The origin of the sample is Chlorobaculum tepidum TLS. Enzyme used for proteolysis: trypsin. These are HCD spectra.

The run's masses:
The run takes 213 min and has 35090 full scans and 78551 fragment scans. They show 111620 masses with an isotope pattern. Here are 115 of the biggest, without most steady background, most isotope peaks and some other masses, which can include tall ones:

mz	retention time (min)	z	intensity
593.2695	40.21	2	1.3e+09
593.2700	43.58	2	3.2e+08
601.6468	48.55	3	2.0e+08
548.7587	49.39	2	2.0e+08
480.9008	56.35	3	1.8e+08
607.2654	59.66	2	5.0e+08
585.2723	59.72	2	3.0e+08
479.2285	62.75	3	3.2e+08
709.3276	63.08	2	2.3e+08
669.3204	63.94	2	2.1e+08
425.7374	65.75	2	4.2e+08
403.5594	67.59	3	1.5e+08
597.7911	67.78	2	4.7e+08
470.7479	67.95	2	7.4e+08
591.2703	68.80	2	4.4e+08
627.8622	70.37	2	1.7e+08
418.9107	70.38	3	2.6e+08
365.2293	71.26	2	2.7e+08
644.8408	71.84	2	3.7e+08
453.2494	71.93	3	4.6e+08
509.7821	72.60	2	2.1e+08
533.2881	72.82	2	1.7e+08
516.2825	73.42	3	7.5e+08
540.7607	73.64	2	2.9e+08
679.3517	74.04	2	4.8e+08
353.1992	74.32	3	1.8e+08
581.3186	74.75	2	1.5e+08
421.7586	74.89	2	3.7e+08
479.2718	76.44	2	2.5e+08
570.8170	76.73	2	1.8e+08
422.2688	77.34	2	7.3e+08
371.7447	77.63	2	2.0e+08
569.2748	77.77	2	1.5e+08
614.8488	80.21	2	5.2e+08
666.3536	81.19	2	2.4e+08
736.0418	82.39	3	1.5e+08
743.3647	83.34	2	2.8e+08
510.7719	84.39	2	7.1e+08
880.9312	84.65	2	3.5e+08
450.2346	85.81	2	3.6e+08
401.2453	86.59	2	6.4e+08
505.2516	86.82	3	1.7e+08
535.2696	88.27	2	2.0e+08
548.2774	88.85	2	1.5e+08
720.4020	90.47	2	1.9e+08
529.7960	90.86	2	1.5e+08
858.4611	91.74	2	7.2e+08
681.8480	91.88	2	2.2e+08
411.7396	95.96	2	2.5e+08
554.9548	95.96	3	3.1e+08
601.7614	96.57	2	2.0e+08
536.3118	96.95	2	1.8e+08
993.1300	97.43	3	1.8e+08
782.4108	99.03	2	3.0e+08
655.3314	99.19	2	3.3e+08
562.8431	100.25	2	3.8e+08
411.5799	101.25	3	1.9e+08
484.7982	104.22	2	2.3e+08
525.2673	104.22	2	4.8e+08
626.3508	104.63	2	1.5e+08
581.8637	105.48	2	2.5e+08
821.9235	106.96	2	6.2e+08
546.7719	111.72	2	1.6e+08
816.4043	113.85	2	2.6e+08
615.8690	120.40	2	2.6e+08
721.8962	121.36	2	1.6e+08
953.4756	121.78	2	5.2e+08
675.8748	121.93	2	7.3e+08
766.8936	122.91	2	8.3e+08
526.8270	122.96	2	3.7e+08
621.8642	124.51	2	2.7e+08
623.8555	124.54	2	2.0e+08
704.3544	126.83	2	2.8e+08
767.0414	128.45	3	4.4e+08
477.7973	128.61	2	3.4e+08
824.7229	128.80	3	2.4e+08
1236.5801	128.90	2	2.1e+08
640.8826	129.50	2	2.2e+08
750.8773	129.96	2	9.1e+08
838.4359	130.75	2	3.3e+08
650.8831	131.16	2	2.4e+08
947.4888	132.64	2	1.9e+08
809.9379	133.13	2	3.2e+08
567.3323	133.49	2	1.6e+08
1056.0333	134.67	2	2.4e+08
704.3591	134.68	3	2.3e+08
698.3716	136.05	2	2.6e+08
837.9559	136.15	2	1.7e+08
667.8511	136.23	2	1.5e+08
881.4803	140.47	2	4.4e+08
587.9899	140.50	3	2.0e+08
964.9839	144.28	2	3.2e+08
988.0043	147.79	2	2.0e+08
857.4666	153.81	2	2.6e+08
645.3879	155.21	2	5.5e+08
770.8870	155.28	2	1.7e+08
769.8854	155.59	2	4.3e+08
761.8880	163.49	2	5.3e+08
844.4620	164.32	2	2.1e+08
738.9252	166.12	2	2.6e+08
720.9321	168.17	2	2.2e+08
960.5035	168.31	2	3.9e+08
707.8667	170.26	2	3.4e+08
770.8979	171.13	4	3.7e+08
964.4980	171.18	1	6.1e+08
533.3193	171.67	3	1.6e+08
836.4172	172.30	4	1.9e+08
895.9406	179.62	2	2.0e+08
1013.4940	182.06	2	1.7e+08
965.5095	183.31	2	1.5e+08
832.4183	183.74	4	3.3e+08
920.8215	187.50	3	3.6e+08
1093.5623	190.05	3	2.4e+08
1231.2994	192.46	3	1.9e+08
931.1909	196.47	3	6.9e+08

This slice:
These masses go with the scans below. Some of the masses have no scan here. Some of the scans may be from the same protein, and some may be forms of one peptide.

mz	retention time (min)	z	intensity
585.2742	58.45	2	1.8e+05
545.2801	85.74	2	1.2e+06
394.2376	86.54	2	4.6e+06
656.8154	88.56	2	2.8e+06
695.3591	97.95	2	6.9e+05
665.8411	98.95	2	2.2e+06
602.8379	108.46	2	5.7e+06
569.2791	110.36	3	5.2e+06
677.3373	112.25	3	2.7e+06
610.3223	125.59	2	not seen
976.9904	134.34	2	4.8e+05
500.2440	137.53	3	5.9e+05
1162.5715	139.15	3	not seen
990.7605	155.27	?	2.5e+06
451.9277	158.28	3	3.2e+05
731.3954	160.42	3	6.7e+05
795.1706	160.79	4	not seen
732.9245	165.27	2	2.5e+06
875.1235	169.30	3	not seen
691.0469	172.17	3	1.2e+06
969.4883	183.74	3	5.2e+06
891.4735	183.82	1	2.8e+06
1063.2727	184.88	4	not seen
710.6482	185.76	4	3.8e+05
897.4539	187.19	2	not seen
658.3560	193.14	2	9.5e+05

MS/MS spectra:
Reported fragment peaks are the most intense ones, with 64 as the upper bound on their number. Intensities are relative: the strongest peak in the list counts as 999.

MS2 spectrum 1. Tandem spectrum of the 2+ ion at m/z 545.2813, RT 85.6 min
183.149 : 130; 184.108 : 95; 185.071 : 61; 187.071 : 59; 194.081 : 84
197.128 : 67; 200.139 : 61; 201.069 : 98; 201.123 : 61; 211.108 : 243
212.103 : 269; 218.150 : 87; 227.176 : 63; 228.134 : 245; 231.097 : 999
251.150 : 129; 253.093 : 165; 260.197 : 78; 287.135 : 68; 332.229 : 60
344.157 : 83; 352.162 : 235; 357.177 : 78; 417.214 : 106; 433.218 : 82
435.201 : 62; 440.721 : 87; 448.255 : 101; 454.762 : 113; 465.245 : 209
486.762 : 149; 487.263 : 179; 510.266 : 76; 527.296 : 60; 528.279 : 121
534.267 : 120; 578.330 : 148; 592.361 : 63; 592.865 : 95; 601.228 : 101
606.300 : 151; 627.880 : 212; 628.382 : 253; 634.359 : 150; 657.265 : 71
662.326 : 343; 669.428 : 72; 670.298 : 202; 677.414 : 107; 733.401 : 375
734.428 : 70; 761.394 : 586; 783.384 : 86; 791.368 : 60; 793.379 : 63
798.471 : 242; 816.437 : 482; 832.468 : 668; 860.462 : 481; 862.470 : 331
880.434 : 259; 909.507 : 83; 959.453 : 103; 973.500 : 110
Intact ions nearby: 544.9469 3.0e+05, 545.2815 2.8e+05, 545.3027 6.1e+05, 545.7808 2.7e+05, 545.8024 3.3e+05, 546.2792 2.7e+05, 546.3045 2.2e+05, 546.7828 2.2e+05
Ion assignments: nothing assigned
Call: unknown
Seems to contain ions of: RDYVQVVPD, charge 2, m/z 545.78; its peaks: y2 231.097, b3 435.201, b4 534.267, b5 662.326, b6 761.394, b7 860.462

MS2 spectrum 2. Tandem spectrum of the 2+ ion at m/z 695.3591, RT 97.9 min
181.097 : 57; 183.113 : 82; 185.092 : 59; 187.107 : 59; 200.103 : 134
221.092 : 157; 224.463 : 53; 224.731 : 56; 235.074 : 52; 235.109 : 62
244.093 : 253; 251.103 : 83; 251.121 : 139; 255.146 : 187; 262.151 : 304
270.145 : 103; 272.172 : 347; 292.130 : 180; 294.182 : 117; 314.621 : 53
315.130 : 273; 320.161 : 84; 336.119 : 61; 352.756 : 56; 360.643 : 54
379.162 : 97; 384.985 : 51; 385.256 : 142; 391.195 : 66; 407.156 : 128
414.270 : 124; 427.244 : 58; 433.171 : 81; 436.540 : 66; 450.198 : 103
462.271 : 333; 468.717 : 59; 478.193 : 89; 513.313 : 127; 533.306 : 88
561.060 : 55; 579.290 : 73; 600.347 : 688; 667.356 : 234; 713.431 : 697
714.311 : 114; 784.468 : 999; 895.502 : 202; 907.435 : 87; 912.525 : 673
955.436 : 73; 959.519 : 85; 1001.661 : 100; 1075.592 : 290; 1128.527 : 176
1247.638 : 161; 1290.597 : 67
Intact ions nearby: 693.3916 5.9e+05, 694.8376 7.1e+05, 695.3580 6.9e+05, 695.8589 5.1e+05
Ion assignments:
272.172 → y2 +PR
385.256 → y3 +L
513.313 → y4 +Q
600.347 → y5 +S
713.431 → y6 +L
784.468 → y7 +A
912.525 → y8 +Q
1075.592 → y9 +Y
1247.638 → y11 +GD
200.103 → b3 +AAG
315.130 → b4 +D
478.193 → b5 +Y
255.146 → y2-17
895.502 → y8-17
450.198 → a5
244.093 → internal AGD
292.130 → internal YQ
336.119 → internal GDY
407.156 → internal DYQ
Call: AAGDYQALSQLPR (0.99)

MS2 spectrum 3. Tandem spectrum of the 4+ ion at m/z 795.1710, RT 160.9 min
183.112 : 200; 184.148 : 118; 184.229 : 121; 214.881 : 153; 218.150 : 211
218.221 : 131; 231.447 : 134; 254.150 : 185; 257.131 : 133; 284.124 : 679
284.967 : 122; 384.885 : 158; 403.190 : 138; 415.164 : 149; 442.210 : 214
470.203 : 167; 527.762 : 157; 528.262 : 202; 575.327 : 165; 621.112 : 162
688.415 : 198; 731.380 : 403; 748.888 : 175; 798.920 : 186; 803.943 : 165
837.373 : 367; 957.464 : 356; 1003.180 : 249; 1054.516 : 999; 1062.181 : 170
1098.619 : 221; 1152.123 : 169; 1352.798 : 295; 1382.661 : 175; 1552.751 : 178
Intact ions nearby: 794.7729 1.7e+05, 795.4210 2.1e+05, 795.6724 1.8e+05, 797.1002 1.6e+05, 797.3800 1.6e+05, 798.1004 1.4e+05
Ion assignments: nothing assigned
Call: no peptide assigned

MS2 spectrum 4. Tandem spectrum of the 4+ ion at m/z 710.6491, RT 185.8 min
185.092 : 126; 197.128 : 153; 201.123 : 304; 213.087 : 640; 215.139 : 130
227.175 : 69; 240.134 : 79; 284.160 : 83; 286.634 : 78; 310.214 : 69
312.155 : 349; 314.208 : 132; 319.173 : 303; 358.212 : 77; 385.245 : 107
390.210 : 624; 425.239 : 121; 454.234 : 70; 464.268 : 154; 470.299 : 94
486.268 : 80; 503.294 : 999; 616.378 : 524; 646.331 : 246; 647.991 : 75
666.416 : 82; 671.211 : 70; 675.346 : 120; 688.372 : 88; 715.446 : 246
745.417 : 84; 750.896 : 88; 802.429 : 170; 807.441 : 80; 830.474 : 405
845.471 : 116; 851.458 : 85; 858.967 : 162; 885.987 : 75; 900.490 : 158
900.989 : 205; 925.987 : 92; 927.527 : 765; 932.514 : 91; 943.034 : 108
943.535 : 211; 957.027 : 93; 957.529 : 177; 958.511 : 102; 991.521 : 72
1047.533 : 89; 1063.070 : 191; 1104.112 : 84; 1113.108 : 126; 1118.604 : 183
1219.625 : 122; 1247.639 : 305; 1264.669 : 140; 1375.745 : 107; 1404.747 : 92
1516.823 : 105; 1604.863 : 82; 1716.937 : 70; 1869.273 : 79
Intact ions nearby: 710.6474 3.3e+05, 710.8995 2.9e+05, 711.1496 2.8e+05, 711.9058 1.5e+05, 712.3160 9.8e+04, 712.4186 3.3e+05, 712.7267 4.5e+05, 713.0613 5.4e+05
Ion assignments:
319.173 → y3 +GSR
390.210 → y4 +A
503.294 → y5 +L
616.378 → y6 +I
715.446 → y7 +V
830.474 → y8 +D
927.527 → y9 +P
464.268 → y9^2
201.123 → b2 +SI
314.208 → b3 +L
385.245 → b4 +A
932.514 → b8
1118.604 → b9 +W
1247.639 → b10 +E
1375.745 → b11 +K
688.372 → b11^2
802.429 → b13^2 +LD
1716.937 → b14 +L
858.967 → b14^2
957.027 → b16^2 +PV
1063.070 → b18^2 +PD
486.268 → y5-17
185.092 → internal PD-28
197.128 → internal PV
213.087 → internal PD
227.175 → internal IL
310.214 → internal LPV
312.155 → internal VPD
425.239 → internal DLPV
470.299 → internal KLDL
957.529 → b16^2 iso1
Call: SILAIDRYWEKLDLPVPDVILAGSR (0.99)

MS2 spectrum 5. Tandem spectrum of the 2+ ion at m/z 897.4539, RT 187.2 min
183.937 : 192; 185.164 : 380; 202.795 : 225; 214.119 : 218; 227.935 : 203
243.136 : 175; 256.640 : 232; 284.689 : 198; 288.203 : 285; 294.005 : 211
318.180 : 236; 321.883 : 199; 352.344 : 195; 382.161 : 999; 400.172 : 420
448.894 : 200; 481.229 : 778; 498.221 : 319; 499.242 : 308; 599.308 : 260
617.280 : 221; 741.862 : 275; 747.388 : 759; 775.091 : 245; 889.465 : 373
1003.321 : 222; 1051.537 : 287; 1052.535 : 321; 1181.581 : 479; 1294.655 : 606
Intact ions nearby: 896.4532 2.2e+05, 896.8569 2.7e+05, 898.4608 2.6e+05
Ion assignments: nothing assigned
Call: no peptide assigned

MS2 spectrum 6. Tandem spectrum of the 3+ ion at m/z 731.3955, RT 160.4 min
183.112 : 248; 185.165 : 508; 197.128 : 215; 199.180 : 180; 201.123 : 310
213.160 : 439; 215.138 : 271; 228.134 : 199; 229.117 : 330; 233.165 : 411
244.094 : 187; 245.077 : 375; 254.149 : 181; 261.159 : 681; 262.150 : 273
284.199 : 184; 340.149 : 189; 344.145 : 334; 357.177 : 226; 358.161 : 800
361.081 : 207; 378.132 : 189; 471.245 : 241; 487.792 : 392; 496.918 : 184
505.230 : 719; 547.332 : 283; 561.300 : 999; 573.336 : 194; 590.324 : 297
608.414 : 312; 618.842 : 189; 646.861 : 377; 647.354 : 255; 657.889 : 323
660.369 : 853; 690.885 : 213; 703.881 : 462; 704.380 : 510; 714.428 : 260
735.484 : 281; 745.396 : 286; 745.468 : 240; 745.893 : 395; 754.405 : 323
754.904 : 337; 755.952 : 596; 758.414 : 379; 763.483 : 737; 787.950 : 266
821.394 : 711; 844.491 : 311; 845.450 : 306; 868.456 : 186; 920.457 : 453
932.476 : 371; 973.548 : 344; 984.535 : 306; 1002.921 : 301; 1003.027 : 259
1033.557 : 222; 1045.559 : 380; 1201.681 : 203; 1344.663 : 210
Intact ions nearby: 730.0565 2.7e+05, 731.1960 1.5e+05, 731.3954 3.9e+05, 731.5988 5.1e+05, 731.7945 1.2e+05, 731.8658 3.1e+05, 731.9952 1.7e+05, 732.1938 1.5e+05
Ion assignments: nothing assigned
Call: no confident match

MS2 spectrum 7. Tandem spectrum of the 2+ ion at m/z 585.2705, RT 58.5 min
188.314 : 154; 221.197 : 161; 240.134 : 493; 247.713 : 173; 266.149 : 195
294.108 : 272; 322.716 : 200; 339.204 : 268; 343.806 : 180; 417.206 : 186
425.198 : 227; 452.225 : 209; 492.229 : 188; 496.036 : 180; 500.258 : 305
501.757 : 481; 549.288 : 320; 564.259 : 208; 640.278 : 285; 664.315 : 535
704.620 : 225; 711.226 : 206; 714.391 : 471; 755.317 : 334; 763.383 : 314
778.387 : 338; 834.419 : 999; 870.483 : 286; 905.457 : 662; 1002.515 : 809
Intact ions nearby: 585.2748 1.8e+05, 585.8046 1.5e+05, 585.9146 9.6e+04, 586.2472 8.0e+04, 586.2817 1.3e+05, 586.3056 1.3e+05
Ion assignments:
549.288 → y4
664.315 → y5 +D
834.419 → y7 +GL
452.225 → y8-18^2
Call: M[+15.9949]TSGLDRAM[+15.9949]R (0.30)

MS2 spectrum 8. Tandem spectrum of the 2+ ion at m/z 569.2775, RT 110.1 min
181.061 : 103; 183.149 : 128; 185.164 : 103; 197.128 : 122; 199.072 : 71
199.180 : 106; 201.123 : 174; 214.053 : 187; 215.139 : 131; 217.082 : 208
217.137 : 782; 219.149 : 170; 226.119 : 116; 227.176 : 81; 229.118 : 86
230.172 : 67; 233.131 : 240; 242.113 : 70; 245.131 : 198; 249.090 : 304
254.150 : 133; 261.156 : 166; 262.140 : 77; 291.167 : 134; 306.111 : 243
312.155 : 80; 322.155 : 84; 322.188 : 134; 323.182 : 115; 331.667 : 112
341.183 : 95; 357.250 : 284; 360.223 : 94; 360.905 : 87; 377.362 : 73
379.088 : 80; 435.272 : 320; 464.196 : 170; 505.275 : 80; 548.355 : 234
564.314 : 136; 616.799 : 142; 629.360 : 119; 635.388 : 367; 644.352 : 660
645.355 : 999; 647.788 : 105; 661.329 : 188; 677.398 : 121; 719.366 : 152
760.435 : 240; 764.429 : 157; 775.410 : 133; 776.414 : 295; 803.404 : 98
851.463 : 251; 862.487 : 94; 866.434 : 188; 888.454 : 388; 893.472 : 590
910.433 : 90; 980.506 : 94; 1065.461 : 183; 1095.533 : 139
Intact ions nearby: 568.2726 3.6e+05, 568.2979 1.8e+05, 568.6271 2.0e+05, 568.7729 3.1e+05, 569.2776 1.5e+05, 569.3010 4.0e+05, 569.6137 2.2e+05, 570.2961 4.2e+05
Ion assignments: nothing assigned
Call: not identified

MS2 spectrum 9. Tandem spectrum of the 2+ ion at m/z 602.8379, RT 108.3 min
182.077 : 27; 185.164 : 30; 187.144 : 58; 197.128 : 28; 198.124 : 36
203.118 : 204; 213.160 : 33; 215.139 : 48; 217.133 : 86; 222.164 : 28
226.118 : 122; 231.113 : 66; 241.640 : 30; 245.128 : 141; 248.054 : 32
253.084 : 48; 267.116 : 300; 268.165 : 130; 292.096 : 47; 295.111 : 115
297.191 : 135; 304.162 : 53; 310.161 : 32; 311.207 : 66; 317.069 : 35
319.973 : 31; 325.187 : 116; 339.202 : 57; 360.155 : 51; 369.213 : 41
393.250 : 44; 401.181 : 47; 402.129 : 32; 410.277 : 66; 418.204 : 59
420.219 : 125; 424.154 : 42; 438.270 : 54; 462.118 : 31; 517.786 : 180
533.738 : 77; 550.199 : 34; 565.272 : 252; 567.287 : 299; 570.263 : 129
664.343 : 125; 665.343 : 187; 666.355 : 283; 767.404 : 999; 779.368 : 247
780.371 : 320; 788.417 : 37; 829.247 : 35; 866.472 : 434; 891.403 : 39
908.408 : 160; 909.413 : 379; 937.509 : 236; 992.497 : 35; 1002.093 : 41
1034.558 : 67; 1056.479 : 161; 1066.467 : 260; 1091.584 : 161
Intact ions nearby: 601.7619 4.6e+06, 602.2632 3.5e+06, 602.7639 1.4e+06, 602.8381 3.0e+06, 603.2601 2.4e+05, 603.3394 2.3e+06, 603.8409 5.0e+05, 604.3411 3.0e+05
Ion assignments:
420.219 → y4
567.287 → y5 +F
666.355 → y6 +V
767.404 → y7 +T
866.472 → y8 +V
937.509 → y9 +A
1034.558 → y10 +P
517.786 → y10^2
1091.584 → y11 +G
268.165 → b3 +IGP
339.202 → b4 +A
438.270 → b5 +V
311.207 → a4
410.277 → a5
226.118 → internal GPA
325.187 → internal GPAV
369.213 → internal PAVT
Call: IGPAVTVFGSTR (0.99)
Probable second peptide in the scan: M[+15.9949]FEDVFNER, charge 2, m/z 601.76; its peaks: b2 295.111, y2 304.162, y3 418.204, b3 424.154, y4 565.272, y5 664.343, y6 779.368, y7 908.408

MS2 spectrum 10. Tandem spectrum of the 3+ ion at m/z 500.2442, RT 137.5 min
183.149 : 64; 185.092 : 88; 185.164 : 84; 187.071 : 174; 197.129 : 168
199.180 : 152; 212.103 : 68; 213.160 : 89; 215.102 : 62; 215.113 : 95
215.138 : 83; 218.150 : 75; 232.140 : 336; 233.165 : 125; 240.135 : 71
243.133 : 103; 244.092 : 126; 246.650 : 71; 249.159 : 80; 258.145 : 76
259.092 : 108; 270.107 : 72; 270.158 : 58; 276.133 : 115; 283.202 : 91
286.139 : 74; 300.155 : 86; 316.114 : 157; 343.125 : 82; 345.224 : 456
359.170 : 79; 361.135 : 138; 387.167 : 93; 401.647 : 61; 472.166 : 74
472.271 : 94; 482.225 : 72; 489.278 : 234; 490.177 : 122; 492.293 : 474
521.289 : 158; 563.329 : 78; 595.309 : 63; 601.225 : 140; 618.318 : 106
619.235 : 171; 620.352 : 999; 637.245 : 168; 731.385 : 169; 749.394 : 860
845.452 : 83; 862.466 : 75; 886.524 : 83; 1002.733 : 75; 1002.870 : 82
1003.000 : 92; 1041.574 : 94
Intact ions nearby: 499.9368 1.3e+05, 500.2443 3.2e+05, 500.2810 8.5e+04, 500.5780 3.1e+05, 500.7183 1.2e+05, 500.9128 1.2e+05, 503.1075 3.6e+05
Ion assignments:
232.140 → y2 +GR
345.224 → y3 +L
492.293 → y4 +F
246.650 → y4^2
563.329 → y5 +A
620.352 → y6 +G
749.394 → y7 +E
361.135 → b4
490.177 → b5 +E
637.245 → b6 +F
215.113 → y2-17
731.385 → y7-18
845.452 → y8-17
343.125 → b4-18
472.166 → b5-18
619.235 → b6-18
187.071 → internal GE
215.138 → internal IE-28
243.133 → internal IE
259.092 → internal EE
276.133 → internal GAF
300.155 → internal IEG
316.114 → internal GEE
Call: SSGEEFIEGAFLGR (0.99)

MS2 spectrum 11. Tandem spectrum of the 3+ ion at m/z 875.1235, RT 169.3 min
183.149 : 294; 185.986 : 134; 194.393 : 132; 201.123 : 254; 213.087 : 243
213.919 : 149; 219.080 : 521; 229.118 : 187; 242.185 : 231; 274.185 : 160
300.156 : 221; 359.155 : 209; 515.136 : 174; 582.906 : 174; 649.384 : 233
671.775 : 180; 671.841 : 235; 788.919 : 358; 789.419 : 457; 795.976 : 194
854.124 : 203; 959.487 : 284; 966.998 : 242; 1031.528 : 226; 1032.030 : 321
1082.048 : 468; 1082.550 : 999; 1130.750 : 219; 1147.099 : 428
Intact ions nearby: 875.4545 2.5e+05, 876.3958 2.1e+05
Ion assignments: nothing assigned
Call: unassigned

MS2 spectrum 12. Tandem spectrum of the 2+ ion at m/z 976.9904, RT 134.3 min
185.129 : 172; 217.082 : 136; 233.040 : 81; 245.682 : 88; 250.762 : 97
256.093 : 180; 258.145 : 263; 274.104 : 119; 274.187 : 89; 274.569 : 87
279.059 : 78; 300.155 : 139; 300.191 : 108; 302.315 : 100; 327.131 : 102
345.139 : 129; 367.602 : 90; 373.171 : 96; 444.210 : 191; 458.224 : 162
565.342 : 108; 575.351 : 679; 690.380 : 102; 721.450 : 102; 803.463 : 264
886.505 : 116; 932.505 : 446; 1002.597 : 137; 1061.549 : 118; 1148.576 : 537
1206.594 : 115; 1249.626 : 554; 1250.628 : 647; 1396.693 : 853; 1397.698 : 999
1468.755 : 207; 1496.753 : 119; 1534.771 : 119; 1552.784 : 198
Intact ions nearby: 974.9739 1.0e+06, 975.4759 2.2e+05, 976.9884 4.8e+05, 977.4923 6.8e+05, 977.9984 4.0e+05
Ion assignments:
274.187 → y2 +VR
575.351 → y5 +STI
690.380 → y6 +D
803.463 → y7 +L
932.505 → y8 +E
1061.549 → y9 +E
1148.576 → y10 +S
1249.626 → y11 +T
1396.693 → y12 +F
1552.784 → y14 +GV
185.129 → b2 +LA
300.155 → b3 +D
458.224 → b5 +TG
1534.771 → y14-18
217.082 → internal DT
256.093 → internal DTG-18
258.145 → internal TGV
274.104 → internal DTG
345.139 → internal ADTG
373.171 → internal DTGV
1250.628 → y11 iso1
1397.698 → y12 iso1
Call: LADTGVFTSEELDSTIVR (0.99)

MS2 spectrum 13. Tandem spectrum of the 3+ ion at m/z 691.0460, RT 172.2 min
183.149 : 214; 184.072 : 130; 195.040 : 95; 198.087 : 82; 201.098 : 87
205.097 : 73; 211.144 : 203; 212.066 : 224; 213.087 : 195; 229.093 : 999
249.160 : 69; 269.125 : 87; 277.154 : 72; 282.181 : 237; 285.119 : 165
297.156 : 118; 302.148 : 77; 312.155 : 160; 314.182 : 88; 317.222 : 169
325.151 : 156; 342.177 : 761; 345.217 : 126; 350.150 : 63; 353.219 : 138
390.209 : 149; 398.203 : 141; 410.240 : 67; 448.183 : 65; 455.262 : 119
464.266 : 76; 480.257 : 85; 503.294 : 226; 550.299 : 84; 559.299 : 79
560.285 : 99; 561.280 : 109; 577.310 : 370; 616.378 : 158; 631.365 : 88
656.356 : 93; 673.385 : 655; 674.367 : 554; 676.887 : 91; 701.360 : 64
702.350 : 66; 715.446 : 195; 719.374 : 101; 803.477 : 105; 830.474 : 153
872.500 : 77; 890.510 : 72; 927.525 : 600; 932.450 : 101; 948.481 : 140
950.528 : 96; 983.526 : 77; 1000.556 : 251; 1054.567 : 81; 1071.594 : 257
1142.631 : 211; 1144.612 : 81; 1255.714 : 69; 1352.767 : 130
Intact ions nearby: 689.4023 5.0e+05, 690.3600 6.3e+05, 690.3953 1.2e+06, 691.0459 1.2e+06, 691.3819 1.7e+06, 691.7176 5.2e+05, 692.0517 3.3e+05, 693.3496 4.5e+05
Relative to scan 4, the neutral mass is about 768.45 Da lighter. Recurring here: that scan's y4, y5, y6, y7, y8, y9 and y9^2. Moved by the same mass: that scan's b9 to 350.150 (b2 here), b14 to 948.481 (b7 here).
Ion assignments:
390.209 → y4
503.294 → y5 +L
616.378 → y6 +I
715.446 → y7 +V
830.474 → y8 +D
927.525 → y9 +P
464.266 → y9^2
350.150 → b2 +YW
948.481 → b7
1144.612 → b9 +PV
302.148 → y3-17
455.262 → y9-18^2
719.374 → b12-18^2
Call: YWEKLDLPVPDVILAGSR (0.90)

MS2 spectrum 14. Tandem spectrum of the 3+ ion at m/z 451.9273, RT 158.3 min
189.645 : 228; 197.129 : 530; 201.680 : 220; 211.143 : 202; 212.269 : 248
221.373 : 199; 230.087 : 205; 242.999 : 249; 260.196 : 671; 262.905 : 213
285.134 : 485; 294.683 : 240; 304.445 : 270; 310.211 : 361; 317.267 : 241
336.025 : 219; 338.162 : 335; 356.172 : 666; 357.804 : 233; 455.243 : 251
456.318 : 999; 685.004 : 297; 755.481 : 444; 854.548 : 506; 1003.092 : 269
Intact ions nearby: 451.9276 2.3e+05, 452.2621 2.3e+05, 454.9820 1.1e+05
Ion assignments:
260.196 → y2 +IK
456.318 → y4 +PV
755.481 → y6 +WL
854.548 → y7 +V
310.211 → internal LPV
356.172 → internal AFH
455.243 → internal AFHV
Call: GSAFHVWLPVIK (0.90)

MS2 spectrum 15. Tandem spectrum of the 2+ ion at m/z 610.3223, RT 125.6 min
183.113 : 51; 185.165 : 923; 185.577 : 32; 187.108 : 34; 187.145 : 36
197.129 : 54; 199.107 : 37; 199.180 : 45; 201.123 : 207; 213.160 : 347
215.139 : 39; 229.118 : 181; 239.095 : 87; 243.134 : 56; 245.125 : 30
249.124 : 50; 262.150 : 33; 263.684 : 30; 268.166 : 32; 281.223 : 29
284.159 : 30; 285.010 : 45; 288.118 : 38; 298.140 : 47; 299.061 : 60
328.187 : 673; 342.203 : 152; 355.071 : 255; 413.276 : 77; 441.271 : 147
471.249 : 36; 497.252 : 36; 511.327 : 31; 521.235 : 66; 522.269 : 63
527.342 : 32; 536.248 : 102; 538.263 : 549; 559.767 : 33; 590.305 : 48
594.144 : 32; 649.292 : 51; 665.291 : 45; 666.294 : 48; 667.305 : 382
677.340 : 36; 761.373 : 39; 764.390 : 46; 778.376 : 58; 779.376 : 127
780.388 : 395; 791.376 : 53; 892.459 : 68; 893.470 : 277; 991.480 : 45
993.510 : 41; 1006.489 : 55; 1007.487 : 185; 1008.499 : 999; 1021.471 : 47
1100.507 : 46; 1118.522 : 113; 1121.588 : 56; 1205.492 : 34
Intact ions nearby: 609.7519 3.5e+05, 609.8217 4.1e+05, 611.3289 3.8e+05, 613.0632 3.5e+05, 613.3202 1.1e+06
Ion assignments: nothing assigned
Call: unassigned

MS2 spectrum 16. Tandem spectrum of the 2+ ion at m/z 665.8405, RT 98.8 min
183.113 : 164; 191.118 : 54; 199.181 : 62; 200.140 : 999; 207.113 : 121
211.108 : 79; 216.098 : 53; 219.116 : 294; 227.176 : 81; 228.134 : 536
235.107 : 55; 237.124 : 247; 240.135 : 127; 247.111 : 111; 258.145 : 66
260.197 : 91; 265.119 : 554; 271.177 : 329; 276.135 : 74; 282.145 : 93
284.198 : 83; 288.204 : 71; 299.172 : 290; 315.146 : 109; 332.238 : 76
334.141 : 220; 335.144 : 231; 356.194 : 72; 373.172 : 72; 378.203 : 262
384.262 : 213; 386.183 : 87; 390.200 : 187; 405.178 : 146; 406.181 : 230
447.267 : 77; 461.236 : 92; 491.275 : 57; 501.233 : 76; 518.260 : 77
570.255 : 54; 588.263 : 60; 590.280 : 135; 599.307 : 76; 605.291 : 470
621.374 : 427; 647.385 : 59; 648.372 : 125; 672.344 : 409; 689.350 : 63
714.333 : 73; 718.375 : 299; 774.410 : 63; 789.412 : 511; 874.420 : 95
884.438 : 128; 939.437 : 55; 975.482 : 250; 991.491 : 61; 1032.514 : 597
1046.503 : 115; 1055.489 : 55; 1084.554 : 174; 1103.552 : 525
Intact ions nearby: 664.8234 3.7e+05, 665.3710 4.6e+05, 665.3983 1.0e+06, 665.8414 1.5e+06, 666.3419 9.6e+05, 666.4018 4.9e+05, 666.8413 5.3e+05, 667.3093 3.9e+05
Ion assignments:
390.200 → y3 +NEK
518.260 → y4 +Q
605.291 → y5 +S
718.375 → y6 +I
789.412 → y7 +A
1032.514 → y9 +GW
1103.552 → y10 +A
228.134 → b2 +NL
299.172 → b3 +A
356.194 → b4 +G
258.145 → y2-18
373.172 → y3-17
501.233 → y4-17
588.263 → y5-17
211.108 → b2-17
282.145 → b3-17
200.140 → a2
271.177 → a3
216.098 → internal SQ
315.146 → internal AGW
386.183 → internal AGWA
Call: NLAGWAISQNEK (0.99)

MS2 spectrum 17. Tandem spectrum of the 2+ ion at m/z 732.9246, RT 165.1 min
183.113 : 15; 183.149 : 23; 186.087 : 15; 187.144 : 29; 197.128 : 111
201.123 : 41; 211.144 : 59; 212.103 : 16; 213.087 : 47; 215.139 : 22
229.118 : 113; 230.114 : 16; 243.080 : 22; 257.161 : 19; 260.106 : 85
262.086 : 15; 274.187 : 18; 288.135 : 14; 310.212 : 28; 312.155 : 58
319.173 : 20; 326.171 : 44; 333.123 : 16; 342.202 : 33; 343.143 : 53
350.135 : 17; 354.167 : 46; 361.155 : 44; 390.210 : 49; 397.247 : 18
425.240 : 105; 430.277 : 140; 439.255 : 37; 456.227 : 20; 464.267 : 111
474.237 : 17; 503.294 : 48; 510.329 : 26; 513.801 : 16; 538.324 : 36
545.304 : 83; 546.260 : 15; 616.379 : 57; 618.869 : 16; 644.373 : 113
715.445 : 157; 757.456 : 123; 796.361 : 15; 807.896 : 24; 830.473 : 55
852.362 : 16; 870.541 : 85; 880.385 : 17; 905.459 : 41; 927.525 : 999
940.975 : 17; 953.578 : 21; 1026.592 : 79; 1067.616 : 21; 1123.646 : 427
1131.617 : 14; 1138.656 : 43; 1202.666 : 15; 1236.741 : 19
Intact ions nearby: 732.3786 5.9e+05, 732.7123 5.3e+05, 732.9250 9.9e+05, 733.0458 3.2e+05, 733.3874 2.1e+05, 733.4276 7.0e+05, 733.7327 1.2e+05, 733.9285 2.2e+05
Against scan 13, the neutral mass is about 606.28 Da lighter. The peaks in common include scan 13's y4, y5, y6, y7, y8, y9 and y9^2. Moved by the same mass: scan 13's b7 to 342.202 (b3 here), b9 to 538.324 (b5 here).
Ion assignments:
319.173 → y3 +GSR
390.210 → y4 +A
503.294 → y5 +L
616.379 → y6 +I
715.445 → y7 +V
830.473 → y8 +D
927.525 → y9 +P
464.267 → y9^2
1026.592 → y10 +V
513.801 → y10^2
1123.646 → y11 +P
1236.741 → y12 +L
618.869 → y12^2
229.118 → b2 +LD
342.202 → b3 +L
439.255 → b4 +P
538.324 → b5 +V
201.123 → a2
510.329 → a5
183.149 → internal LP-28
197.128 → internal PV
211.144 → internal LP
213.087 → internal PD
310.212 → internal LPV
312.155 → internal VPD
326.171 → internal DLP
425.240 → internal DLPV
Call: LDLPVPDVILAGSR (0.99)

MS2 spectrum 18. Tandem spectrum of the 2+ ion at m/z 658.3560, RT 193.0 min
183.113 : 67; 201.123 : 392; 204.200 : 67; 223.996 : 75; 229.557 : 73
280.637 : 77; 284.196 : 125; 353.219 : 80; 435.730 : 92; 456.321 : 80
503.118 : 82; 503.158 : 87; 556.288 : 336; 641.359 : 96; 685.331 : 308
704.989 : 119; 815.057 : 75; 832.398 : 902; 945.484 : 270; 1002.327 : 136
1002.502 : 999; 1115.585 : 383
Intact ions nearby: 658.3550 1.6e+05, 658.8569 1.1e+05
Ion assignments:
556.288 → y4
685.331 → y5 +E
832.398 → y6 +F
945.484 → y7 +L
1002.502 → y8 +G
1115.585 → y9 +L
201.123 → b2 +SL
183.113 → b2-18
353.219 → b4-18
284.196 → internal LLG
Call: SLLGLFEAYFR (0.99)

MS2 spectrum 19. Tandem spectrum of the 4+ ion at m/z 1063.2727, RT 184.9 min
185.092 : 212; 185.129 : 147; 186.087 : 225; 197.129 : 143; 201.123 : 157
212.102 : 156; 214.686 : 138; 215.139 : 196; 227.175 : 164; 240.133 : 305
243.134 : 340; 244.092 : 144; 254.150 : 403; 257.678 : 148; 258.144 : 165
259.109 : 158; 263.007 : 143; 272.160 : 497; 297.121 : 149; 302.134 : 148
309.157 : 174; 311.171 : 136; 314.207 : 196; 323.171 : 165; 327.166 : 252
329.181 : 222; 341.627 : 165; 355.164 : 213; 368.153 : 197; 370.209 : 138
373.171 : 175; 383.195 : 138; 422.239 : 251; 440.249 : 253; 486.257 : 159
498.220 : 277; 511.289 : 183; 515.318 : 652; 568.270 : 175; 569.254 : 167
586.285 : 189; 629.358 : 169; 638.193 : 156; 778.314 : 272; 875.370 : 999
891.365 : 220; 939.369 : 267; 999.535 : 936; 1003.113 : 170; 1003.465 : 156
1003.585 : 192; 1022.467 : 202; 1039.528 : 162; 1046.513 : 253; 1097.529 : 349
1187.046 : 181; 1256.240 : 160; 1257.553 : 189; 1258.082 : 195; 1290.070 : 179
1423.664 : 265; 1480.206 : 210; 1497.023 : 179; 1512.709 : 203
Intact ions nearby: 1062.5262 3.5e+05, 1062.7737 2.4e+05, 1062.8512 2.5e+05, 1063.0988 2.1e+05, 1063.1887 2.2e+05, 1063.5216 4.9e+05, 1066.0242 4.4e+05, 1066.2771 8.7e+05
Ion assignments: nothing assigned
Call: no peptide assigned

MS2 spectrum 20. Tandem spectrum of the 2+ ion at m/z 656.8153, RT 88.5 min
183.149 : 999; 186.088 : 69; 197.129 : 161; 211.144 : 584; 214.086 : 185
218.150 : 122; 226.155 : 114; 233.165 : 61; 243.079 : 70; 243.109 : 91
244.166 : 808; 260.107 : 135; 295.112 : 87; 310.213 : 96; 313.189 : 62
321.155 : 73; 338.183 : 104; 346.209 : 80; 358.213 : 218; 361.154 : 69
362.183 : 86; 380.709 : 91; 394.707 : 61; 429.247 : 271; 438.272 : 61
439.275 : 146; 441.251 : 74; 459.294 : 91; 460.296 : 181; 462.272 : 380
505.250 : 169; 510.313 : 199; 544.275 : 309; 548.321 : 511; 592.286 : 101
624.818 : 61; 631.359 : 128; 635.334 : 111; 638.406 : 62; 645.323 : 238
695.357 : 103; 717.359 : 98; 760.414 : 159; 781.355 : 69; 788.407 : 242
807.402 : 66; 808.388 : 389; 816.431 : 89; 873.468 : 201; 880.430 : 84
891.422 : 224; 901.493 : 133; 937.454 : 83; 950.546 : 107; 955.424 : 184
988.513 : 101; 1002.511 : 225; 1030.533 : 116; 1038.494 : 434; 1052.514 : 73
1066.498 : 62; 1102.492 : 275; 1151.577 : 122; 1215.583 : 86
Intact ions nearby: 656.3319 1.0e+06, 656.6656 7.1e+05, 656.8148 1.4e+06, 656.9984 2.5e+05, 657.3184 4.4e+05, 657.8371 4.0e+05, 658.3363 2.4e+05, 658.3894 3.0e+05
Ion assignments:
218.150 → y2 +AK
462.272 → y4 +PF
781.355 → y7 +M[+15.9949]GD
880.430 → y8 +V
1052.514 → y10 +TA
260.107 → b2 +MQ
361.154 → b3 +T
717.359 → y7-64
816.431 → y8-64
988.513 → y10-64
243.079 → b2-17
Call: MQTAVM[+15.9949]GDPFAK via the M+1 peak (0.20); or LM[+15.9949]TADVM[+15.9949]VSWK (0.15)
More than one peptide fits the precursor and some of the fragments.
Probable second peptide in the scan: SGYQRPVIEGGQM[+15.9949]PIYR, charge 3, m/z 656.33; its peaks: y2 338.183, y4 548.321, b5 592.286, y5 695.357, b7 788.407, b8 901.493, y8 937.454, b9 1030.533, y9 1066.498

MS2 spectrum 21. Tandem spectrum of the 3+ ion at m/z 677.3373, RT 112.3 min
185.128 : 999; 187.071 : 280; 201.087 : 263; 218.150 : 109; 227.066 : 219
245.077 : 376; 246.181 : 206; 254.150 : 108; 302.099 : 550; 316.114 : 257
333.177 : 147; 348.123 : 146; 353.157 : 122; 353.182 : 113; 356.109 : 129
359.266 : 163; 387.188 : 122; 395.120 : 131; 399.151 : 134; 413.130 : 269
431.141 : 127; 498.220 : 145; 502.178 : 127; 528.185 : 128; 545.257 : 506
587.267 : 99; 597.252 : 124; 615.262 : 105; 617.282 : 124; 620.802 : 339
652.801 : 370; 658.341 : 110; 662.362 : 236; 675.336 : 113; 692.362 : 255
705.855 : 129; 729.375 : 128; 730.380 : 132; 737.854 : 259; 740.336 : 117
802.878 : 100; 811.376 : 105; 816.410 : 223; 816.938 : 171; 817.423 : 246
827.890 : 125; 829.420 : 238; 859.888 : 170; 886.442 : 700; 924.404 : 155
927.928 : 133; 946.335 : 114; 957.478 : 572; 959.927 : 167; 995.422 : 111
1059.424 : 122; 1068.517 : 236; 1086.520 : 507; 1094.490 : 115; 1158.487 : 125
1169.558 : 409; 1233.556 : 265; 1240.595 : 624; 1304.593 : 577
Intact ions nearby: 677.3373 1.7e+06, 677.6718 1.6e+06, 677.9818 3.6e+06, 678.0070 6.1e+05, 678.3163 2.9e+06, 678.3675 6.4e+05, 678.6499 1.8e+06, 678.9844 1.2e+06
Ion assignments:
333.177 → y3 +GEK
545.257 → y5 +PD
658.341 → y6 +L
729.375 → y7 +A
816.410 → y8 +S
353.157 → b3 +NTH
662.362 → b6 +PLV
Call: NTHPLVYQNFSALPDGEK (0.90)

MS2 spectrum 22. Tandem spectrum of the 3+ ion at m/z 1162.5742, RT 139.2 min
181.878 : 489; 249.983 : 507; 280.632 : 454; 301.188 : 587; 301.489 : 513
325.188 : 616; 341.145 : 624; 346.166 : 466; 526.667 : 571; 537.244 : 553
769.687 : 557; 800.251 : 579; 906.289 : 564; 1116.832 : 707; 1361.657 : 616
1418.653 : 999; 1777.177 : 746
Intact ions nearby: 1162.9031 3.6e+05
Ion assignments: nothing assigned
Call: unassigned

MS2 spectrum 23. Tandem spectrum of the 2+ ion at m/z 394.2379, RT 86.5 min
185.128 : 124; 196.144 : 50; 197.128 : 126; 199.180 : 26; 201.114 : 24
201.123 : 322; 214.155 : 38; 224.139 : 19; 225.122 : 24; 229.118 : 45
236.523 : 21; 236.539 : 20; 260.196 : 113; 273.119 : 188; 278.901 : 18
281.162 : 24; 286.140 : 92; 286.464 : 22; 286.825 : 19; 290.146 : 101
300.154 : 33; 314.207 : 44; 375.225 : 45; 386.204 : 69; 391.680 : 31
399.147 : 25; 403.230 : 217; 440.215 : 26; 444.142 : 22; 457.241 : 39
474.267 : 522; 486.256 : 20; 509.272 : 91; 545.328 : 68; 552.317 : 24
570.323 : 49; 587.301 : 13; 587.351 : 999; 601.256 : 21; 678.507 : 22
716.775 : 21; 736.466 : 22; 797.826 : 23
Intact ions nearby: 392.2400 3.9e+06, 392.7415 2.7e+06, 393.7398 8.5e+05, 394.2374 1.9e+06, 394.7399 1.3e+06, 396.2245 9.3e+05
Ion assignments:
290.146 → y2 +DR
403.230 → y3 +I
474.267 → y4 +A
587.351 → y5 +L
201.123 → b2 +SI
314.207 → b3 +L
273.119 → y2-17
386.204 → y3-17
457.241 → y4-17
570.323 → y5-17
185.128 → internal LA
229.118 → internal ID
300.154 → internal AID
Call: SILAIDR (0.99)

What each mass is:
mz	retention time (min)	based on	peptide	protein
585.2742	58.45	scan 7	M[+15.9949]TSGLDRAM[+15.9949]R (only a guess)	Lycopene cyclase (Q8KF75), if the peptide is right
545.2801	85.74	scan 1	unknown	-
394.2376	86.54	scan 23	SILAIDR	Lycopene cyclase (Q8KF75)
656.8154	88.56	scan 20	MQTAVM[+15.9949]GDPFAK via the M+1 peak (only a guess)	Aldehyde dehydrogenase family protein (Q8KC53), if the peptide is right
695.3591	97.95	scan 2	AAGDYQALSQLPR	rpsN
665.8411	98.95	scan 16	NLAGWAISQNEK	Lycopene cyclase (Q8KF75)
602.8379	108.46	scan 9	IGPAVTVFGSTR	Cytokinin riboside 5'-monophosphate phosphoribohydrolase (Q8KC62)
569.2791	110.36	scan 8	unknown	-
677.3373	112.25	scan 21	NTHPLVYQNFSALPDGEK	Lycopene cyclase (Q8KF75)
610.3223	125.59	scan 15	unknown	-
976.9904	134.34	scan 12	LADTGVFTSEELDSTIVR	Lycopene cyclase (Q8KF75)
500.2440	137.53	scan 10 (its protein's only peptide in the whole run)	SSGEEFIEGAFLGR	Archease domain-containing protein (Q8KET8) (rests on one peptide)
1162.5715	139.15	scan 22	unknown	-
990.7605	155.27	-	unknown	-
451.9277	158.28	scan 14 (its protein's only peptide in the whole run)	GSAFHVWLPVIK	histidine kinase (Q8KAU2) (rests on one peptide)
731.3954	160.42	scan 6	unknown	-
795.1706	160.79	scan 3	unknown	-
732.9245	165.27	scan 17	LDLPVPDVILAGSR	Lycopene cyclase (Q8KF75)
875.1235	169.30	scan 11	unknown	-
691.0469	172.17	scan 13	YWEKLDLPVPDVILAGSR	Lycopene cyclase (Q8KF75)
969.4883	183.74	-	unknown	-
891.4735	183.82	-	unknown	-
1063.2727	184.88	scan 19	unknown	-
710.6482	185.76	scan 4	SILAIDRYWEKLDLPVPDVILAGSR	Lycopene cyclase (Q8KF75)
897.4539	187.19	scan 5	unknown	-
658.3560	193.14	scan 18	SLLGLFEAYFR	Lycopene cyclase (Q8KF75)

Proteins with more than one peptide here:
- Scans 4, 12, 13, 16, 17, 18, 21 and 23: 8 peptides of Lycopene cyclase (CT0456, Q8KF75). These scans cover residues 7-24, 28-52, 113-130, 305-315 and 499-510 of its 512 residues. Scan 7 may belong here too.